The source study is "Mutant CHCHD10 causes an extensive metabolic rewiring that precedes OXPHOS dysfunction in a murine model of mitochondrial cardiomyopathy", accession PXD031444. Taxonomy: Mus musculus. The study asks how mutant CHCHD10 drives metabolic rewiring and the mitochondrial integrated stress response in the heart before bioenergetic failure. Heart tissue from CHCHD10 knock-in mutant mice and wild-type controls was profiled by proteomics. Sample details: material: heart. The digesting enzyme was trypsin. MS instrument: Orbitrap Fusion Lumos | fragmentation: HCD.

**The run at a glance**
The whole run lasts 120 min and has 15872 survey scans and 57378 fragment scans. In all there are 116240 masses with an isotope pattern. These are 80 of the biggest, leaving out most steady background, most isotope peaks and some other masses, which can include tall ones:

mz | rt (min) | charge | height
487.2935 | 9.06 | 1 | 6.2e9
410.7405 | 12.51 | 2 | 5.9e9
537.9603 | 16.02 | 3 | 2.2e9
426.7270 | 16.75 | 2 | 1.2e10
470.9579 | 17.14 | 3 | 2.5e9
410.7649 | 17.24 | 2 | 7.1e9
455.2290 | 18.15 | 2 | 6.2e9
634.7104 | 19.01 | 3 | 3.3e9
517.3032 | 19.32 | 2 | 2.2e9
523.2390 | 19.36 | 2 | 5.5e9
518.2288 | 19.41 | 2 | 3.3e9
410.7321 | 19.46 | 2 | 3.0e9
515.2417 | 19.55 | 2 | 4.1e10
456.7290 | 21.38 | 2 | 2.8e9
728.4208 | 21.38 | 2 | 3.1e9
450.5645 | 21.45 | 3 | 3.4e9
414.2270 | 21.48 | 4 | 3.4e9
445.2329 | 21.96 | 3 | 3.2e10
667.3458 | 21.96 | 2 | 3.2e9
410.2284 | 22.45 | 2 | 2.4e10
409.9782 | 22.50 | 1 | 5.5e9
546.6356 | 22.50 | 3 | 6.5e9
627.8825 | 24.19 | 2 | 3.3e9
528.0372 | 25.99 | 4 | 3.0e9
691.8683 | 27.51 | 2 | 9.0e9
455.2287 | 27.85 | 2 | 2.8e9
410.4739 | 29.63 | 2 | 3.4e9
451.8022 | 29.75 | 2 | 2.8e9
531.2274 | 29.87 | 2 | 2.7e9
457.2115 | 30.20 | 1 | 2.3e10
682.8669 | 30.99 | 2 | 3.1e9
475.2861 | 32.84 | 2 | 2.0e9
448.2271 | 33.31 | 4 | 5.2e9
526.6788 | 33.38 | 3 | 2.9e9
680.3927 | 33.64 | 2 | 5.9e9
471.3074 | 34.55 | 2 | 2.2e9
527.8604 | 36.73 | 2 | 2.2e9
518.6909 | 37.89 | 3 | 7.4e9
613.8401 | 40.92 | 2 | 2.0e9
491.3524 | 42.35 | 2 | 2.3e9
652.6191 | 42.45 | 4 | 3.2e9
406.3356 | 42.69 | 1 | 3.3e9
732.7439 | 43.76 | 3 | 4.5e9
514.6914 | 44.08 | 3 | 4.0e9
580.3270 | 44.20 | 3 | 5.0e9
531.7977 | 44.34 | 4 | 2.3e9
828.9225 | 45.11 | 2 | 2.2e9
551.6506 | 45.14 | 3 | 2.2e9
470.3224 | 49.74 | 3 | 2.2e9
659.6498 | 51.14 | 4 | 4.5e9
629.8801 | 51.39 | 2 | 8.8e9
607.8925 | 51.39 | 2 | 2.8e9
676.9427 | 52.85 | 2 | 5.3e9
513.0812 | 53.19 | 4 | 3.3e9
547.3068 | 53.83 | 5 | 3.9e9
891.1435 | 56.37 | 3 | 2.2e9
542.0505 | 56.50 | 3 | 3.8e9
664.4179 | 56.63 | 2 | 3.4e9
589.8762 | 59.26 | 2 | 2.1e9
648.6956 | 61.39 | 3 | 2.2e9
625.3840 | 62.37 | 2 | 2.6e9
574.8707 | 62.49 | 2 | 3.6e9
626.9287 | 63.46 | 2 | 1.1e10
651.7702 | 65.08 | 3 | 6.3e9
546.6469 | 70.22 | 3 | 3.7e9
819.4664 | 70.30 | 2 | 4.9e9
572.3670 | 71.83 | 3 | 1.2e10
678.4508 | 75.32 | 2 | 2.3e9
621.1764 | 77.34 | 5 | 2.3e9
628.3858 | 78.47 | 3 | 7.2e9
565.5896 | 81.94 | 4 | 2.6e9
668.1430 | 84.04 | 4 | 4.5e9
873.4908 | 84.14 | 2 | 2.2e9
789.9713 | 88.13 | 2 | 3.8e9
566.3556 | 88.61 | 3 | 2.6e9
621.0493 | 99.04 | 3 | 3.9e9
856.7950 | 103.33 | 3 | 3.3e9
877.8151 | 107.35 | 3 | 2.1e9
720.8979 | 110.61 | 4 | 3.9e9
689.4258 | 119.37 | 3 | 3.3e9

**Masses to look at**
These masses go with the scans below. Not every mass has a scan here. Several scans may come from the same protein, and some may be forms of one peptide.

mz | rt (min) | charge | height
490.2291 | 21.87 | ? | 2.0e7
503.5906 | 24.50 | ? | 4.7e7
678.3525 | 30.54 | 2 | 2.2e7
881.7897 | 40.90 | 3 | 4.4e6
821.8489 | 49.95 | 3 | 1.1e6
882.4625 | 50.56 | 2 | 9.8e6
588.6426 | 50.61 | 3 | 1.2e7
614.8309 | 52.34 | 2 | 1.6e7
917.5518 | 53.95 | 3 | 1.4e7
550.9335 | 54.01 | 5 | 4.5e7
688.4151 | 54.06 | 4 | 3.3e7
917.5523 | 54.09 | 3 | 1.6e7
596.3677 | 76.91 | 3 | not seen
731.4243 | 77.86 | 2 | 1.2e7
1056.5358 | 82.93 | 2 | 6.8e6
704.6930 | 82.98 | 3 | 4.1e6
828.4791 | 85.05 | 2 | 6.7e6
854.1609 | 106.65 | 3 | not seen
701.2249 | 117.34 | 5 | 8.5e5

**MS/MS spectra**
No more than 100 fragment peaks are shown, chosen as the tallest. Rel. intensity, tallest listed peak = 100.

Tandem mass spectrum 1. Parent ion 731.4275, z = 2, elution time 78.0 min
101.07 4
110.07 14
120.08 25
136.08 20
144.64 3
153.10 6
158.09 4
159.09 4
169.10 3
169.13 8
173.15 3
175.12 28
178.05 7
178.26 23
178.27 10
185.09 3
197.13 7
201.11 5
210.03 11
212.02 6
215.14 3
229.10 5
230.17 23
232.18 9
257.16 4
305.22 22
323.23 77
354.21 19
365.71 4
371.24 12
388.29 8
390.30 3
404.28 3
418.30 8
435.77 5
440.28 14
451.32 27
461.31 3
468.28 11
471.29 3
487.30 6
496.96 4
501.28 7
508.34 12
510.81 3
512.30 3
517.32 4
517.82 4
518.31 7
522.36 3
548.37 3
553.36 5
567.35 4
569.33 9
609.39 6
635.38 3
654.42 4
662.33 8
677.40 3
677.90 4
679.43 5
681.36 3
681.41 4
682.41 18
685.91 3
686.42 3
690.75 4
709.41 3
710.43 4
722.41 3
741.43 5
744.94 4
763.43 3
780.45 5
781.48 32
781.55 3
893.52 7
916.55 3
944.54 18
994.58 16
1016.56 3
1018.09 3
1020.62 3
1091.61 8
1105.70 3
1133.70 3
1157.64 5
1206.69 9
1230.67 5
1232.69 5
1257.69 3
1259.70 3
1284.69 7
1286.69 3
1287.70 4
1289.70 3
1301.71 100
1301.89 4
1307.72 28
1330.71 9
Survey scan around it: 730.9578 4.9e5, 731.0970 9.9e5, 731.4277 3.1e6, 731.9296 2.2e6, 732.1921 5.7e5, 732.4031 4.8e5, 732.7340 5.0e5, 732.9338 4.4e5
Assigned peaks: 175.12 y1 +R, 371.24 y3 +PV, 518.31 y4 +F, 780.45 y6 +VY, 893.52 y7 +I, 994.58 y8 +T, 468.28 b1 +(+304.21)-Y, 569.33 b2 +T, 682.41 b3 +I, 781.48 b4 +V, 944.54 b5 +Y, 1091.61 b6 +F, 158.09 y1-17, 257.16 y2-17, 354.21 y3-17, 501.28 y4-17, 440.28 a1, 654.42 a3, 916.55 a5, 120.08 imm F, 136.08 imm Y, 305.22 whole tag
Suggested sequence: (+304.21)-YTIVYFPVR (99%)

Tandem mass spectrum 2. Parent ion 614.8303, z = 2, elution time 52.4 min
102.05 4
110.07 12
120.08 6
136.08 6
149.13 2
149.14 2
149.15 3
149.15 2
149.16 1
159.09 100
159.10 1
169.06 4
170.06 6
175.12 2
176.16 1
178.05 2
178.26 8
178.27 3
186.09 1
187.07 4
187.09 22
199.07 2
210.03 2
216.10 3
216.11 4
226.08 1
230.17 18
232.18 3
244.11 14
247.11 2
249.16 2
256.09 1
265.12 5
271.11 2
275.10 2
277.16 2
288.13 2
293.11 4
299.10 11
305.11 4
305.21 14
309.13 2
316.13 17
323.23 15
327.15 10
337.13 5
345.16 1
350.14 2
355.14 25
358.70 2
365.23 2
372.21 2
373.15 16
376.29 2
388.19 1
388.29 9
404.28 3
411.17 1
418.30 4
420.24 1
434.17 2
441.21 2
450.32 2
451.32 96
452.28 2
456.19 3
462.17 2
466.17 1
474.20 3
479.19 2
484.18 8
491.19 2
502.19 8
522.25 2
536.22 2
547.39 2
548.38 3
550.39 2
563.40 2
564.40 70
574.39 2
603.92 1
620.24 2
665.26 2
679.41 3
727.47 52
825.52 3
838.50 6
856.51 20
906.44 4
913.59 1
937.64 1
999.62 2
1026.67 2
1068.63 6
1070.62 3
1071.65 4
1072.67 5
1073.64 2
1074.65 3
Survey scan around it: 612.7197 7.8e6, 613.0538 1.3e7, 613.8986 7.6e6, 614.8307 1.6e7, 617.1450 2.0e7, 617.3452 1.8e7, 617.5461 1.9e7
Assigned peaks: 451.32 y1 +K(+304.21), 564.40 y2 +L, 727.47 y3 +Y, 856.51 y4 +E, 187.07 b2 +EG, 373.15 b3 +W, 502.19 b4 +E, 665.26 b5 +Y, 838.50 y4-18, 420.24 y4-17(2+), 169.06 b2-18, 355.14 b3-18, 484.18 b4-18, 102.05 a1, 345.16 a3, 474.20 a4, 216.11 int(GW-28), 244.11 int(GW), 249.16 int(YL-28), 265.12 int(EY-28), 275.10 int(EY-18), 277.16 int(YL), 288.13 int(WE-28), 293.11 int(EY), 316.13 int(WE), 479.19 int(WEY), 536.22 int(GWEY), 136.08 imm Y, 159.09 imm W, 305.21 whole tag
Suggested sequence: EGWEYLK(+304.21) (95%)

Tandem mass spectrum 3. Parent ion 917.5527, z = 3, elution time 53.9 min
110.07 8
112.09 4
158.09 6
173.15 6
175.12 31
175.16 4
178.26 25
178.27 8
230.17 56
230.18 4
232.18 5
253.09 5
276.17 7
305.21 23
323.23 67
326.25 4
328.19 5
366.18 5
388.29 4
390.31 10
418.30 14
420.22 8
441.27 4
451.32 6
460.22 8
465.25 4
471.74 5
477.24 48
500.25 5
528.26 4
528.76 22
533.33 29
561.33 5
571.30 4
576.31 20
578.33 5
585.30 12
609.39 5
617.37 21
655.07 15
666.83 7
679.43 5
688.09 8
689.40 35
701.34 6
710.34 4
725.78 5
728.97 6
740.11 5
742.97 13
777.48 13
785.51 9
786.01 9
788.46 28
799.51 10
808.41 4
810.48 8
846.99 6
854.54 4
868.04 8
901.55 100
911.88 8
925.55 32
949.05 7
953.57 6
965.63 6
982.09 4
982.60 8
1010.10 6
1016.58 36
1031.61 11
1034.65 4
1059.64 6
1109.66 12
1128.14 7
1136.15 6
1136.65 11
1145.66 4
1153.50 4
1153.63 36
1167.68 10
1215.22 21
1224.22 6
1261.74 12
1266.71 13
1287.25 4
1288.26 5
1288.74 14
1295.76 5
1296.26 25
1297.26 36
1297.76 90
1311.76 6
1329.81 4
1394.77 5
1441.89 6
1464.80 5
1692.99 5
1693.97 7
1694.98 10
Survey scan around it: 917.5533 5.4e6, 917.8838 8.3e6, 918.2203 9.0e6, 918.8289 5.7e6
Assigned peaks: 175.12 y1 +R, 276.17 y2 +T, 420.22 y4 +GS, 477.24 y5 +G, 576.31 y6 +V, 689.40 y7 +L, 788.46 y8 +V, 901.55 y9 +I, 1016.58 y10 +D, 1153.63 y11 +H, 1266.71 y12 +I, 742.97 b5(2+), 799.51 b6(2+) +I, 868.04 b7(2+) +H, 925.55 b8(2+) +D, 982.09 b9(2+) +I, 1031.61 b10(2+) +V, 1288.74 b16(2+), 158.09 y1-17, 460.22 y5-17, 953.57 a3, 911.88 precursor-17(3+), 326.25 int(IVL), 328.19 int(DIV), 366.18 int(IHD), 441.27 int(DIVL), 465.25 int(HDIV), 110.07 imm H, 112.09 imm R-17, 305.21 whole tag, 982.60 b9(2+) 13C
Suggested sequence: (+304.21)-M(+15.99)D(-18.01)K(+304.21)AK(+304.21)IHDIVLVGGSTR (90%)

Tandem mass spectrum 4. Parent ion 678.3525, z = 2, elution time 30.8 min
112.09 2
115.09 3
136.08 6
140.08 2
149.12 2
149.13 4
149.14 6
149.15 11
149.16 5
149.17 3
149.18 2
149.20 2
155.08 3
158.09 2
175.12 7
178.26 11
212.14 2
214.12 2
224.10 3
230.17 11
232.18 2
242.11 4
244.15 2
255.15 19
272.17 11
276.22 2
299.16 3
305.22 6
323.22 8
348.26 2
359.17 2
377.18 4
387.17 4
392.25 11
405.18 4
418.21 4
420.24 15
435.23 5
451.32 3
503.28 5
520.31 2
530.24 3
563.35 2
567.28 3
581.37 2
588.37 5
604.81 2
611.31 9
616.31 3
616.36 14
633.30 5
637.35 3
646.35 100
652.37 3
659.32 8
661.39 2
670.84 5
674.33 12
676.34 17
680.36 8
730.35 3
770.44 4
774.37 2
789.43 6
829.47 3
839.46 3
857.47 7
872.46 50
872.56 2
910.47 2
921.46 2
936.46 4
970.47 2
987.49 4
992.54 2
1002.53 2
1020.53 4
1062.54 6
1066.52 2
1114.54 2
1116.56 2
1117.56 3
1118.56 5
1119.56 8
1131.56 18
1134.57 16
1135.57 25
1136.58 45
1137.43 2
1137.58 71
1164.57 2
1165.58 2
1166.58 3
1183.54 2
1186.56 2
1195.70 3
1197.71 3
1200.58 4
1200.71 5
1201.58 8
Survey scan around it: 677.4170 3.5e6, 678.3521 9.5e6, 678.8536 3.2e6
Assigned peaks: 175.12 y1 +R, 272.17 y2 +P, 435.23 y3 +Y, 676.34 y6 +PGS, 789.43 y7 +L, 936.46 y8 +M(+15.99), 420.24 b1 +(+304.21)-D, 567.28 b2 +M(+15.99), 680.36 b3 +L, 921.46 b6 +PGS, 158.09 y1-17, 255.15 y2-17, 418.21 y3-17, 659.32 y6-17, 872.46 y8-64, 503.28 b2-64, 616.36 b3-64, 770.44 b5-64, 857.47 b6-64, 1020.53 b7-64, 1066.52 b7-18, 392.25 a1, 652.37 a3, 646.35 precursor-64(2+), 112.09 imm R-17, 136.08 imm Y, 305.22 whole tag
Suggested sequence: (+304.21)-DM(+15.99)LPGSYPR (99%)

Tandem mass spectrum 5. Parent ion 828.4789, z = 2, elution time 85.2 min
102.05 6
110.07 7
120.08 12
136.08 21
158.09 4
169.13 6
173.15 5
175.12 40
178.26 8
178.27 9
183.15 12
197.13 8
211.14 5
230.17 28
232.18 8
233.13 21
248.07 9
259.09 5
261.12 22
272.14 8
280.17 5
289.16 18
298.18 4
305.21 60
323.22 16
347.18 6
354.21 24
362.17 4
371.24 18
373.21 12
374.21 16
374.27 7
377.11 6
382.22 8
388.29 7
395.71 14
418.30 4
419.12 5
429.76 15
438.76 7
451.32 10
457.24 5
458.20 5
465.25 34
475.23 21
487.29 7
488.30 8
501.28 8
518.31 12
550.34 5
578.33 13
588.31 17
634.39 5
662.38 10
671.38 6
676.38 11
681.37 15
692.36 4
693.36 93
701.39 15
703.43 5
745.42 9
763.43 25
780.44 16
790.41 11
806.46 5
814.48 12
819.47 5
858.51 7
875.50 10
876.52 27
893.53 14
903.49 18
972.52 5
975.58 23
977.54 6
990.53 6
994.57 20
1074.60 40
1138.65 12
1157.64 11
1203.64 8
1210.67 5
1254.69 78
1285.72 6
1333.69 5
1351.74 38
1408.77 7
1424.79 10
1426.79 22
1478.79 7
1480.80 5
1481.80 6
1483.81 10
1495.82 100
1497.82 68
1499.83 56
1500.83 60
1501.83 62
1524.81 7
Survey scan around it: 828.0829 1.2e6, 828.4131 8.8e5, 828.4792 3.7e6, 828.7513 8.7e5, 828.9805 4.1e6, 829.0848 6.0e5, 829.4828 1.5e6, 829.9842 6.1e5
Relative to scan 1, this peptide measures about 194.10 Da heavier. The peaks in common include that scan's y1, y3, y4, y6, y7 and y8. Shifted by that mass: that scan's b1 to 662.38 (b3 here), b2 to 763.43 (b4 here), b3 to 876.52 (b5 here), b4 to 975.58 (b6 here), b5 to 1138.65 (b7 here).
Assigned peaks: 175.12 y1 +R, 371.24 y3 +PV, 518.31 y4 +F, 681.37 y5 +Y, 780.44 y6 +V, 893.53 y7 +I, 994.57 y8 +T, 1157.64 y9 +Y, 1254.69 y10 +P, 662.38 b3 +(+304.21)-PPY, 763.43 b4 +T, 876.52 b5 +I, 975.58 b6 +V, 1138.65 b7 +Y, 1285.72 b8 +F, 158.09 y1-17, 354.21 y3-17, 501.28 y4-17, 977.54 y8-17, 745.42 b4-18, 858.51 b5-18, 374.27 a1, 634.39 a3, 819.47 precursor-18(2+), 362.17 int(PYT), 120.08 imm F, 136.08 imm Y, 305.21 whole tag
Suggested sequence: (+304.21)-PPYTIVYFPVR (99%)

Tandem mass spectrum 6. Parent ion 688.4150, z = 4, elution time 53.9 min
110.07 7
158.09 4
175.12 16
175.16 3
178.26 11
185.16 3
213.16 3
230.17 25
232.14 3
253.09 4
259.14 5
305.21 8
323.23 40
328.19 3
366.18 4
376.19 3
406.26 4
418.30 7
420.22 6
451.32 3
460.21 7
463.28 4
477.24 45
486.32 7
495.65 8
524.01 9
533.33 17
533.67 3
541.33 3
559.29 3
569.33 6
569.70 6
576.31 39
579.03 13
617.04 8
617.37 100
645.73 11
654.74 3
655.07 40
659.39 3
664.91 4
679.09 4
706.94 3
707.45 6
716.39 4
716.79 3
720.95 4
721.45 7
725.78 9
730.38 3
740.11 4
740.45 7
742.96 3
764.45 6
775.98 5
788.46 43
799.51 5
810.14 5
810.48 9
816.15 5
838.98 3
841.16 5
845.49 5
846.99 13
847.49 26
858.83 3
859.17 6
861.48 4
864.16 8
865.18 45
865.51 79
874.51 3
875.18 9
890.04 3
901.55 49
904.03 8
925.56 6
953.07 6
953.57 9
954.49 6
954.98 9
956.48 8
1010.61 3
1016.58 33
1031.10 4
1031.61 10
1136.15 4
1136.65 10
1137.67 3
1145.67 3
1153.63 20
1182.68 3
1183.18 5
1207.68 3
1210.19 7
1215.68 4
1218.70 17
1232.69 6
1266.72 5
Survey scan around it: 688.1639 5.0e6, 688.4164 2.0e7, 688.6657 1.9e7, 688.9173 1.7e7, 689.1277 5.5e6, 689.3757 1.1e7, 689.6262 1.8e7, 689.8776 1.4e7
The same neutral mass as scan 3, at another charge and at about the same time. Shared peaks include scan 3's y4, y5, y6, y8, y9, y10, y11 and y12.
Assigned peaks: 175.12 y1 +R, 420.22 y4 +GST, 477.24 y5 +G, 576.31 y6 +V, 788.46 y8 +VL, 901.55 y9 +I, 1016.58 y10 +D, 1153.63 y11 +H, 1266.72 y12 +I, 742.96 b5(2+), 495.65 b5(3+), 799.51 b6(2+) +I, 533.33 b6(3+), 579.03 b7(3+) +H, 925.56 b8(2+) +D, 617.37 b8(3+), 655.07 b9(3+) +I, 1031.61 b10(2+) +V, 725.78 b11(3+) +L, 1137.67 b12(2+) +V, 158.09 y1-17, 259.14 y2-17, 460.21 y5-17, 559.29 y6-17, 953.57 a3, 185.16 int(IV-28), 213.16 int(IV), 253.09 int(HD), 328.19 int(DIV), 366.18 int(IHD), 110.07 imm H, 305.21 whole tag
Suggested sequence: (+304.21)-M(+15.99)D(-18.01)K(+304.21)AK(+304.21)IHDIVLVGGSTR (90%)

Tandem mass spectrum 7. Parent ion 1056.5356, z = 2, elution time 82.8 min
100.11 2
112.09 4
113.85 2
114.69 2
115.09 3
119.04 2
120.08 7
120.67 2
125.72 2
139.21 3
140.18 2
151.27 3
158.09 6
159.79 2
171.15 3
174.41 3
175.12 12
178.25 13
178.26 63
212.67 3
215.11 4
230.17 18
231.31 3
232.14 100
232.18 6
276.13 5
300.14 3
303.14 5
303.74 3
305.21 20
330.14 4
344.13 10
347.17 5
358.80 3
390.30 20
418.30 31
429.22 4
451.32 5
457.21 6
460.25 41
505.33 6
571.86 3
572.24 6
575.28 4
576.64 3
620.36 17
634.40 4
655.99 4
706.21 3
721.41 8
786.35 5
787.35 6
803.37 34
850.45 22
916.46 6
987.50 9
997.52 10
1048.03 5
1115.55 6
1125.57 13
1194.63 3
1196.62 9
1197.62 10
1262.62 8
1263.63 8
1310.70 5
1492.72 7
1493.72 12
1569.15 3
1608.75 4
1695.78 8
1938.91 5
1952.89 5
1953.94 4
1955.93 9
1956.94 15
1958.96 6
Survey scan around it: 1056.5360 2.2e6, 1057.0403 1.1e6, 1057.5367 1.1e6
Assigned peaks: 175.12 y1 +R, 232.14 y2 +G, 347.17 y3 +D, 460.25 y4 +L, 575.28 y5 +D, 803.37 y7 +PM, 916.46 y8 +L, 987.50 y9 +A, 1115.55 y10 +Q, 1262.62 y11 +F, 1492.72 y13 +TE, 418.30 b1 +(+304.21)-I, 505.33 b2 +S, 620.36 b3 +D, 721.41 b4 +T, 850.45 b5 +E, 997.52 b6 +F, 1125.57 b7 +Q, 1196.62 b8 +A, 158.09 y1-17, 215.11 y2-17, 330.14 y3-17, 786.35 y7-17, 390.30 a1, 1048.03 precursor-17(2+), 276.13 int(FQ), 344.13 int(PMD), 457.21 int(LPMD), 572.24 int(PMDLD), 112.09 imm R-17, 120.08 imm F, 305.21 whole tag, 1197.62 b8 13C, 1263.63 y11 13C, 1493.72 y13 13C
Suggested sequence: (+304.21)-ISDTEFQALPMDLDGR (99%)

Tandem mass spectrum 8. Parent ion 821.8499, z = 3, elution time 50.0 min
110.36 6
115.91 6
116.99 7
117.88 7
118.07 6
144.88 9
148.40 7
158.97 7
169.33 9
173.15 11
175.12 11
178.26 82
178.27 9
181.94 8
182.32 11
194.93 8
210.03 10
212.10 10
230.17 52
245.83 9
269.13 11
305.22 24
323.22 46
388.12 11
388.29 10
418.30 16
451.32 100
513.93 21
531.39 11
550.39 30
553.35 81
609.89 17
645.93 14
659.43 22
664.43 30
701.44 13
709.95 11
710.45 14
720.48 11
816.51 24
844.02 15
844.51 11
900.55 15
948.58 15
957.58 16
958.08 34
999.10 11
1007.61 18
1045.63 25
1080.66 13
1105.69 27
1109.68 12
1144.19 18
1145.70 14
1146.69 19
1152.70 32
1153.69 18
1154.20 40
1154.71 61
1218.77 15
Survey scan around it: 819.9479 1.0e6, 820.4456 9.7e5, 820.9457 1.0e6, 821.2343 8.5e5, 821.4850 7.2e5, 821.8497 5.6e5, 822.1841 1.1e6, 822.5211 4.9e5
Assigned peaks: 451.32 y1 +K(+304.21), 550.39 y2 +V, 664.43 y3 +N, 948.58 y6 +NGL, 1045.63 y7 +P, 1146.69 y8 +T, 1105.69 b4, 553.35 b4(2+), 1218.77 b5 +I, 609.89 b5(2+), 659.43 b6(2+) +V, 709.95 b7(2+) +T, 844.02 b10(2+) +PNG, 900.55 b11(2+) +L, 957.58 b12(2+) +N, 701.44 b7-17(2+), 269.13 int(PNG), 305.22 whole tag, 710.45 b7(2+) 13C, 958.08 b12(2+) 13C
Suggested sequence: (+304.21)-RK(+304.21)PDIVTPNGLNVK(+304.21) (99%)

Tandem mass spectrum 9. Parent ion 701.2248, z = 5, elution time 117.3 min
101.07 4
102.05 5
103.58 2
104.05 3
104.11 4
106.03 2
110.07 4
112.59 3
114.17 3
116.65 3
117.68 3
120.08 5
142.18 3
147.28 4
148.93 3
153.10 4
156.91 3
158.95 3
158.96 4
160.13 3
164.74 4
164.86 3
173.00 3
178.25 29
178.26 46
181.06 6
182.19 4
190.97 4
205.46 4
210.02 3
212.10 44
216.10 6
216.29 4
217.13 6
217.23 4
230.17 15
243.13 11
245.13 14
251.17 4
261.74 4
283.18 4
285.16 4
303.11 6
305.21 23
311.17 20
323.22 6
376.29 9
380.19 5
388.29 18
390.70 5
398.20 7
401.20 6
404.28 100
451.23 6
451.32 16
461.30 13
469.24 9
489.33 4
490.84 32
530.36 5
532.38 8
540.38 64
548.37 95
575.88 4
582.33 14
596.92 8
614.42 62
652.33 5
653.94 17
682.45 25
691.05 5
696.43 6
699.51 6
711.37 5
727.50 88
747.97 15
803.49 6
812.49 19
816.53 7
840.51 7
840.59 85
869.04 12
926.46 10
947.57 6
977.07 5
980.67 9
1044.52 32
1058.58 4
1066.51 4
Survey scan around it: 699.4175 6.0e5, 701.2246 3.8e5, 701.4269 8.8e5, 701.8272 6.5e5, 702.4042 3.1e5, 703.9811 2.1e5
Assigned peaks: 451.32 y1 +K(+304.21), 548.37 y2 +P, 980.67 y3 +K(+304.21), 490.84 y3(2+), 540.38 y4(2+) +V, 596.92 y5(2+) +I, 653.94 y6(2+) +N, 682.45 y7(2+) +G, 747.97 y8(2+) +M, 812.49 y9(2+) +E, 869.04 y10(2+) +I, 404.28 b1 +(+304.21)-V, 614.42 b3 +PL, 727.50 b4 +L, 840.59 b5 +L, 530.36 y2-18, 803.49 y9-18(2+), 376.29 a1, 699.51 a4, 212.10 int(PN), 216.10 int(SQ), 243.13 int(LE), 285.16 int(GNI), 303.11 int(MGN), 311.17 int(PNV), 398.20 int(PNVS), 401.20 int(SALE), 469.24 int(PNVSA), 532.38 int(VK(+304.21)), 582.33 int(PNVSAL), 101.07 imm Q, 102.05 imm E, 104.05 imm M, 305.21 whole tag
Suggested sequence: (+304.21)-VPLLLPNVSALESQIEMGNIVK(+304.21)PK(+304.21) (99%)

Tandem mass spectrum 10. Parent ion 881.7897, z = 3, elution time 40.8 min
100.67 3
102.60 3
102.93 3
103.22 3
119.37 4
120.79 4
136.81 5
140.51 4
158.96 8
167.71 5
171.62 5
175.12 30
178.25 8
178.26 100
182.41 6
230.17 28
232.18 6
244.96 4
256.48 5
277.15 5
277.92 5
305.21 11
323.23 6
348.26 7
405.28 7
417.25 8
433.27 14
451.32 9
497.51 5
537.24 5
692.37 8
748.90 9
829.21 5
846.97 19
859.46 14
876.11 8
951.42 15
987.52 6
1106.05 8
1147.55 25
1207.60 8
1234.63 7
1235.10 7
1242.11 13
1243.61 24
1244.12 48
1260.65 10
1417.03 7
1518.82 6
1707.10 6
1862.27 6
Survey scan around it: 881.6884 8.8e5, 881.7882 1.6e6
Assigned peaks: 175.12 y1 +R, 417.25 y3 +LE, 859.46 y7, 987.52 y8 +Q, 1147.55 y9 +C(+57.02), 1260.65 y10 +I, 846.97 y11(2+) +K(+304.21), 1106.05 y16(2+), 433.27 b1 +(+304.21)-Q, 951.42 b6, 692.37 b7(2+) +K(+304.21), 748.90 b8(2+) +I, 1243.61 y10-17, 405.28 a1, 876.11 precursor-17(3+), 305.21 whole tag
Suggested sequence: (+304.21)-QGC(+57.02)GEDK(+304.21)IC(+57.02)QSNLQLER (99%)

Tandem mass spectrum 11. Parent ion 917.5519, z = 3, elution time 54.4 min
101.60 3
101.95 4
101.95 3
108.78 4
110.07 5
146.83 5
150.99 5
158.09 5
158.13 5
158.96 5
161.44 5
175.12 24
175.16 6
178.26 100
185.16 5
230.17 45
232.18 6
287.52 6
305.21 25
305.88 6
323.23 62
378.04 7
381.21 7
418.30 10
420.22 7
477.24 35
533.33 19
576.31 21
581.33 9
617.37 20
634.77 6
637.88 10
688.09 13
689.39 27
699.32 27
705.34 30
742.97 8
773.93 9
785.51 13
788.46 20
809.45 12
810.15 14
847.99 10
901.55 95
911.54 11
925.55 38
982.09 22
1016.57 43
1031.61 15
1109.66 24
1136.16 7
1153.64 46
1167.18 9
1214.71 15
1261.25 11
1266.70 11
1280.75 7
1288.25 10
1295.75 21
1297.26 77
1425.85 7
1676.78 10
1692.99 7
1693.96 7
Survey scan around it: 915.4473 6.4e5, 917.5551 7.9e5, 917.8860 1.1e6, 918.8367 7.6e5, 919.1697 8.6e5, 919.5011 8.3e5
Same precursor as scan 3. Recurring here: that scan's y5, y6, y7, y8, y9, y10, y11 and y12.
Assigned peaks: 175.12 y1 +R, 420.22 y4 +GST, 477.24 y5 +G, 576.31 y6 +V, 689.39 y7 +L, 788.46 y8 +V, 901.55 y9 +I, 1016.57 y10 +D, 1153.64 y11 +H, 1266.70 y12 +I, 925.55 b8(2+), 982.09 b9(2+) +I, 1031.61 b10(2+) +V, 158.09 y1-17, 911.54 precursor-18(3+), 110.07 imm H, 305.21 whole tag
Suggested sequence: (+304.21)-M(+15.99)D(-18.01)K(+304.21)AK(+304.21)IHDIVLVGGSTR (90%)

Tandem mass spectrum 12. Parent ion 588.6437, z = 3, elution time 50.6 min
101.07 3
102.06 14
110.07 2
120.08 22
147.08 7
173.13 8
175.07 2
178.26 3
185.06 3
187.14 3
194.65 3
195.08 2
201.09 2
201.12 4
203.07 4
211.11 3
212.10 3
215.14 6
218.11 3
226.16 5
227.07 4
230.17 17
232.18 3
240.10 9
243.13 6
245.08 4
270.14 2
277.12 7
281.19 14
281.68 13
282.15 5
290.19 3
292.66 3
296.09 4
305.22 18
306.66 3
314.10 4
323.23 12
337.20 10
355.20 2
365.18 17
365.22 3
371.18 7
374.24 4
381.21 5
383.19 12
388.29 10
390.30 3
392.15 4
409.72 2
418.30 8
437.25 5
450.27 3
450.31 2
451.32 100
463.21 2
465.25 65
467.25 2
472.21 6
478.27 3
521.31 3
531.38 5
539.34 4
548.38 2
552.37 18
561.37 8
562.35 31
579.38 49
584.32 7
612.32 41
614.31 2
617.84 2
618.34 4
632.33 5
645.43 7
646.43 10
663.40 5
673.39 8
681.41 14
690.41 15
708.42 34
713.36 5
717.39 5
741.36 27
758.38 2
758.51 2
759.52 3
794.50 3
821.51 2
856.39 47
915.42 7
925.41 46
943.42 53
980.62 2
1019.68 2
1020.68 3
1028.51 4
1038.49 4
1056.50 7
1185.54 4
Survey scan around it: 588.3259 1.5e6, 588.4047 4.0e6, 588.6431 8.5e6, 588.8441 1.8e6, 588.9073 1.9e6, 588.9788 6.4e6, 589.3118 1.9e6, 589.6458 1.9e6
Assigned peaks: 451.32 y1 +K(+304.21), 226.16 y1(2+), 579.38 y2 +Q, 290.19 y2(2+), 708.42 y3 +E, 821.51 y4 +L, 465.25 b1 +(+304.21)-C(+57.02), 612.32 b2 +F, 741.36 b3 +E, 856.39 b4 +D, 943.42 b5 +S, 1056.50 b6 +L, 1185.54 b7 +E, 561.37 y2-18, 562.35 y2-17, 281.68 y2-17(2+), 690.41 y3-18, 925.41 b5-18, 1038.49 b6-18, 437.25 a1, 584.32 a2, 713.36 a3, 915.42 a5, 1028.51 a6, 173.13 int(SL-28), 175.07 int(DS-28), 185.06 int(DS-18), 201.12 int(SL), 203.07 int(DS), 215.14 int(LE-28), 227.07 int(ED-18), 243.13 int(LE), 245.08 int(ED), 277.12 int(FE), 392.15 int(FED), 101.07 imm Q, 102.06 imm E, 120.08 imm F, 305.22 whole tag
Suggested sequence: (+304.21)-C(+57.02)FEDSLEQK(+304.21) (99%)

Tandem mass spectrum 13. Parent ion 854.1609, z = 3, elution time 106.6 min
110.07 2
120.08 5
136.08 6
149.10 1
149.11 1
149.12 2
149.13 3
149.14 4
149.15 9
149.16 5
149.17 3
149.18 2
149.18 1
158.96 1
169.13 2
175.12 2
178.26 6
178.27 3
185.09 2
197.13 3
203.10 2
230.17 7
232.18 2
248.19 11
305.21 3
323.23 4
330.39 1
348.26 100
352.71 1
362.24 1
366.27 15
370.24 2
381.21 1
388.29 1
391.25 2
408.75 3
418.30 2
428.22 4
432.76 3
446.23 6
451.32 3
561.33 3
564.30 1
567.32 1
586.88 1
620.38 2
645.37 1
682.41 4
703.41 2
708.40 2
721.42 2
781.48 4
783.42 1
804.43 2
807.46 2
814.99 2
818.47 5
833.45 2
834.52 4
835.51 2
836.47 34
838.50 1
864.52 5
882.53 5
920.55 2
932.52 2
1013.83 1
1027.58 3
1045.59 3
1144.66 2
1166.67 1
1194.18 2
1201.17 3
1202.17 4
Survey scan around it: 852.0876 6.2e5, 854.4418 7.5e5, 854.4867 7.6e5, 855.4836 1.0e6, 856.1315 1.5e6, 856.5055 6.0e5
Assigned peaks: 175.12 y1 +R, 645.37 y6, 833.45 y8 +TS, 932.52 y9 +V, 362.24 b1 +(+304.21)-G, 561.33 b3 +QA, 708.40 b4 +F, 807.46 b5 +V, 920.55 b6 +I, 814.99 b9(2+) +FK(+304.21)E, 864.52 b10(2+) +V, 1027.58 y16-17(2+), 120.08 imm F, 305.21 whole tag
Suggested sequence: (+304.21)-GQAFVIFK(+304.21)EVTSATNALR (80%)

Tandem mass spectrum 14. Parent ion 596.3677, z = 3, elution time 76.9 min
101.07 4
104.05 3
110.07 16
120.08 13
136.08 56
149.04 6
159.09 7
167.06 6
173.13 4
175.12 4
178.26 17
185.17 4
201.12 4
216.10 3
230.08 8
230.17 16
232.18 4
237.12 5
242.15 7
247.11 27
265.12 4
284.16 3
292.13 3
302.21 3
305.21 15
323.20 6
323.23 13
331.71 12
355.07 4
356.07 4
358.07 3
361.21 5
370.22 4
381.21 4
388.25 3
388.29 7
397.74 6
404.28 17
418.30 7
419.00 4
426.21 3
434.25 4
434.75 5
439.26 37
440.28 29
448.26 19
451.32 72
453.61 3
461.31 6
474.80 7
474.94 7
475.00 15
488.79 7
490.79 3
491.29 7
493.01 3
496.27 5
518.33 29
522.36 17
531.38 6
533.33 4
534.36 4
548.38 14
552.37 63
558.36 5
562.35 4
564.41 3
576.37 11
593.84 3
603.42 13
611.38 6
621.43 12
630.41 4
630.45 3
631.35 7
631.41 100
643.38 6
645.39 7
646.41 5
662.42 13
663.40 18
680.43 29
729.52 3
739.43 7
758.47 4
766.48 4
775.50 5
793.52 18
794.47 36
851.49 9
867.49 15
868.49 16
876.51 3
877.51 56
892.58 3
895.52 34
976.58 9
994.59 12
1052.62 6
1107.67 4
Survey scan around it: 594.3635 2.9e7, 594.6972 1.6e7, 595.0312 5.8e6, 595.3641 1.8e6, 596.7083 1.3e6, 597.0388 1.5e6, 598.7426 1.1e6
Assigned peaks: 451.32 y1 +K(+304.21), 552.37 y2 +T, 680.43 y3 +Q, 793.52 y4 +L, 892.58 y5 +V, 404.28 b1 +(+304.21)-V, 461.31 b2 +G, 518.33 b3 +G, 631.41 b4 +I, 794.47 b5 +Y, 895.52 b6 +T, 994.59 b7 +V, 1107.67 b8 +L, 534.36 y2-18, 662.42 y3-18, 663.40 y3-17, 331.71 y3-18(2+), 775.50 y4-18, 388.25 y4-18(2+), 877.51 b6-18, 976.58 b7-18, 603.42 a4, 766.48 a5, 173.13 int(TV-28), 201.12 int(TV), 237.12 int(YT-28), 242.15 int(LQ), 247.11 int(YT-18), 265.12 int(YT), 101.07 imm Q, 136.08 imm Y, 305.21 whole tag
Suggested sequence: (+304.21)-VGGIYTVLQTK(+304.21) (99%)

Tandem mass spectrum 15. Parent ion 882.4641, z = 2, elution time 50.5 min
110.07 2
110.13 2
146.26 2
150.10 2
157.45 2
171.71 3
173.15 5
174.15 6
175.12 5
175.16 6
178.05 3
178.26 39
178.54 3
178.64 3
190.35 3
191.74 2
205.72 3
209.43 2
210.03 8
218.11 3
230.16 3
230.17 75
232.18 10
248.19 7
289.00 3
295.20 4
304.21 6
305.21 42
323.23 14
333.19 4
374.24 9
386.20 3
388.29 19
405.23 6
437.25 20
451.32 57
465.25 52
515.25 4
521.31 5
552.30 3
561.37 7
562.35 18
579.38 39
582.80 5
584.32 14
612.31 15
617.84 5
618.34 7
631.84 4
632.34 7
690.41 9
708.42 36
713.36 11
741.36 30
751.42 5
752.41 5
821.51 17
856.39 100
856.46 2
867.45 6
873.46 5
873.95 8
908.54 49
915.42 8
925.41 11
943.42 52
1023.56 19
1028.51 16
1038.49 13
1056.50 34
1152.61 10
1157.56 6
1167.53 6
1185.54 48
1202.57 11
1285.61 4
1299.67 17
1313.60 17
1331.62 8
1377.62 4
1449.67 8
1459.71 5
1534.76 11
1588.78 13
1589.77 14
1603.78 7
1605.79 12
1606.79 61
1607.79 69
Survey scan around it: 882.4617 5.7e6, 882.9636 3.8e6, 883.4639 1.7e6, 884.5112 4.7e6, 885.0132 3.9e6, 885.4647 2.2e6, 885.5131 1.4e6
The same neutral mass as scan 12, at another charge and at about the same time. The peaks in common include that scan's b4, b5, b6, b7, y1, y2, y3 and y4.
Assigned peaks: 451.32 y1 +K(+304.21), 579.38 y2 +Q, 708.42 y3 +E, 821.51 y4 +L, 908.54 y5 +S, 1023.56 y6 +D, 1152.61 y7 +E, 1299.67 y8 +F, 465.25 b1 +(+304.21)-C(+57.02), 612.31 b2 +F, 741.36 b3 +E, 856.39 b4 +D, 943.42 b5 +S, 1056.50 b6 +L, 1185.54 b7 +E, 1313.60 b8 +Q, 561.37 y2-18, 562.35 y2-17, 690.41 y3-18, 925.41 b5-18, 1038.49 b6-18, 1167.53 b7-18, 437.25 a1, 584.32 a2, 713.36 a3, 915.42 a5, 1028.51 a6, 1285.61 a8, 873.46 precursor-18(2+), 873.95 precursor-17(2+), 305.21 whole tag
Suggested sequence: (+304.21)-C(+57.02)FEDSLEQK(+304.21) (99%)

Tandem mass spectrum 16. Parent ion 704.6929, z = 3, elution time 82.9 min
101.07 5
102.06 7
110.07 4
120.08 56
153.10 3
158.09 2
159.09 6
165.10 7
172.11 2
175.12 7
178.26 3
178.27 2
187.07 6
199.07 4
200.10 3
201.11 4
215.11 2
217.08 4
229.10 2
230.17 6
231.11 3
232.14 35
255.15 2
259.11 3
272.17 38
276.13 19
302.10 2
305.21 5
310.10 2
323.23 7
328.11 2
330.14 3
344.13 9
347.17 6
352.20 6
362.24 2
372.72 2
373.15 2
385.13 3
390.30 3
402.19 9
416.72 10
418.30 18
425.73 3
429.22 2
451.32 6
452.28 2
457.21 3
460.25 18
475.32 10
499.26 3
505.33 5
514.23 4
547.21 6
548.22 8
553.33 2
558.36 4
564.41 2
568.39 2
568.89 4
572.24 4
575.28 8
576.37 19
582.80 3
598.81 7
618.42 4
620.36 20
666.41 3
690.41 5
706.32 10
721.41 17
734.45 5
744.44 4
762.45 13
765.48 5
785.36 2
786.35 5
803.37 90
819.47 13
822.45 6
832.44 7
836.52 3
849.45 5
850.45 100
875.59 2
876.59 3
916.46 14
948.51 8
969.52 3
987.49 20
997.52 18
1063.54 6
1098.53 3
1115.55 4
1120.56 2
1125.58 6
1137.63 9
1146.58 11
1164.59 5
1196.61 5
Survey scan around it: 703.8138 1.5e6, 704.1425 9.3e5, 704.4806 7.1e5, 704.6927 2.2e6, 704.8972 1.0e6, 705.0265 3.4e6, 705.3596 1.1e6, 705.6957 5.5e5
The same neutral mass as scan 7, at another charge and at about the same time. Shared peaks include that scan's y2, y3, y4, y5, y7, y8, y9 and y10.
Assigned peaks: 175.12 y1 +R, 232.14 y2 +G, 347.17 y3 +D, 460.25 y4 +L, 575.28 y5 +D, 706.32 y6 +M, 803.37 y7 +P, 402.19 y7(2+), 916.46 y8 +L, 987.49 y9 +A, 1115.55 y10 +Q, 418.30 b1 +(+304.21)-I, 505.33 b2 +S, 620.36 b3 +D, 721.41 b4 +T, 850.45 b5 +E, 997.52 b6 +F, 1125.58 b7 +Q, 1196.61 b8 +A, 158.09 y1-17, 215.11 y2-17, 330.14 y3-17, 785.36 y7-18, 786.35 y7-17, 1098.53 y10-17, 832.44 b5-18, 390.30 a1, 822.45 a5, 969.52 a6, 172.11 int(QA-28), 199.07 int(DT-18), 200.10 int(QA), 201.11 int(PM-28), 217.08 int(DT), 229.10 int(PM), 276.13 int(FQ), 344.13 int(PMD), 457.21 int(LPMD), 572.24 int(PMDLD), 101.07 imm Q, 102.06 imm E, 120.08 imm F, 305.21 whole tag
Suggested sequence: (+304.21)-ISDTEFQALPMDLDGR (99%)
Likely co-fragmented peptide: (+304.21)-FTLVAWDPR (2+, m/z 704.90): 272.17 y2, 553.33 b2, 666.41 b3, 765.48 b4, 836.52 b5, 1137.63 b7

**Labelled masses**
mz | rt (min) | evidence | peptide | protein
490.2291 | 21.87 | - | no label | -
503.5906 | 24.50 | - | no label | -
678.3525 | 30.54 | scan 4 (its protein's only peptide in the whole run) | (+304.21)-DM(+15.99)LPGSYPR | Ndufb8 (rests on one peptide)
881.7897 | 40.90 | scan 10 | (+304.21)-QGC(+57.02)GEDK(+304.21)IC(+57.02)QSNLQLER | Itga7
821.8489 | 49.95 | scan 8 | (+304.21)-RK(+304.21)PDIVTPNGLNVK(+304.21) | Gys1
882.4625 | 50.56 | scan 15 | (+304.21)-C(+57.02)FEDSLEQK(+304.21) | Rtn4
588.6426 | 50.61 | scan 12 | (+304.21)-C(+57.02)FEDSLEQK(+304.21) | Rtn4
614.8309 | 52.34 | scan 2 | EGWEYLK(+304.21) | Micos13
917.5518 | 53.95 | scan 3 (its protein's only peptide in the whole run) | (+304.21)-M(+15.99)D(-18.01)K(+304.21)AK(+304.21)IHDIVLVGGSTR | Hspa1l (rests on one peptide)
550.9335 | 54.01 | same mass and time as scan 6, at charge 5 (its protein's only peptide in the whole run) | (+304.21)-M(+15.99)D(-18.01)K(+304.21)AK(+304.21)IHDIVLVGGSTR | Hspa1l (rests on one peptide)
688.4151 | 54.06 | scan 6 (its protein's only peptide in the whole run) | (+304.21)-M(+15.99)D(-18.01)K(+304.21)AK(+304.21)IHDIVLVGGSTR | Hspa1l (rests on one peptide)
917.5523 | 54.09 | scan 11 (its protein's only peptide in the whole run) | (+304.21)-M(+15.99)D(-18.01)K(+304.21)AK(+304.21)IHDIVLVGGSTR | Hspa1l (rests on one peptide)
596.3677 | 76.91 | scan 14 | (+304.21)-VGGIYTVLQTK(+304.21) | Gys1
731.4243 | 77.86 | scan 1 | (+304.21)-YTIVYFPVR | Gstp1
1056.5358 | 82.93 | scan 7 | (+304.21)-ISDTEFQALPMDLDGR | Itga7
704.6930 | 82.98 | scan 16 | (+304.21)-ISDTEFQALPMDLDGR | Itga7
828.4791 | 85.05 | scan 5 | (+304.21)-PPYTIVYFPVR | Gstp1
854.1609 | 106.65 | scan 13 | (+304.21)-GQAFVIFK(+304.21)EVTSATNALR (uncertain) | Snrpa, if the peptide is right
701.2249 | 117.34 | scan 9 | (+304.21)-VPLLLPNVSALESQIEMGNIVK(+304.21)PK(+304.21) | Rtn4

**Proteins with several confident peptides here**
- Scans 1 and 5: 2 peptides of Glutathione S-transferase P 1 (Gstp1, P19157). These scans cover residues 2-12 of its 210 residues.
- Scans 7, 10 and 16: 2 peptides of Integrin alpha-7 (Itga7, A0A8V5L190). These scans cover residues 679-695 and 702-717 of its 1180 residues.
- Scans 8 and 14: 2 peptides of Glycogen [starch] synthase, muscle (Gys1, Q9Z1E4). These scans cover residues 40-50 and 272-285 of its 738 residues.
- Scans 9, 12 and 15: 2 peptides of Reticulon-4 (Rtn4, Q99P72). These scans cover residues 404-412 and 918-941 of its 1162 residues.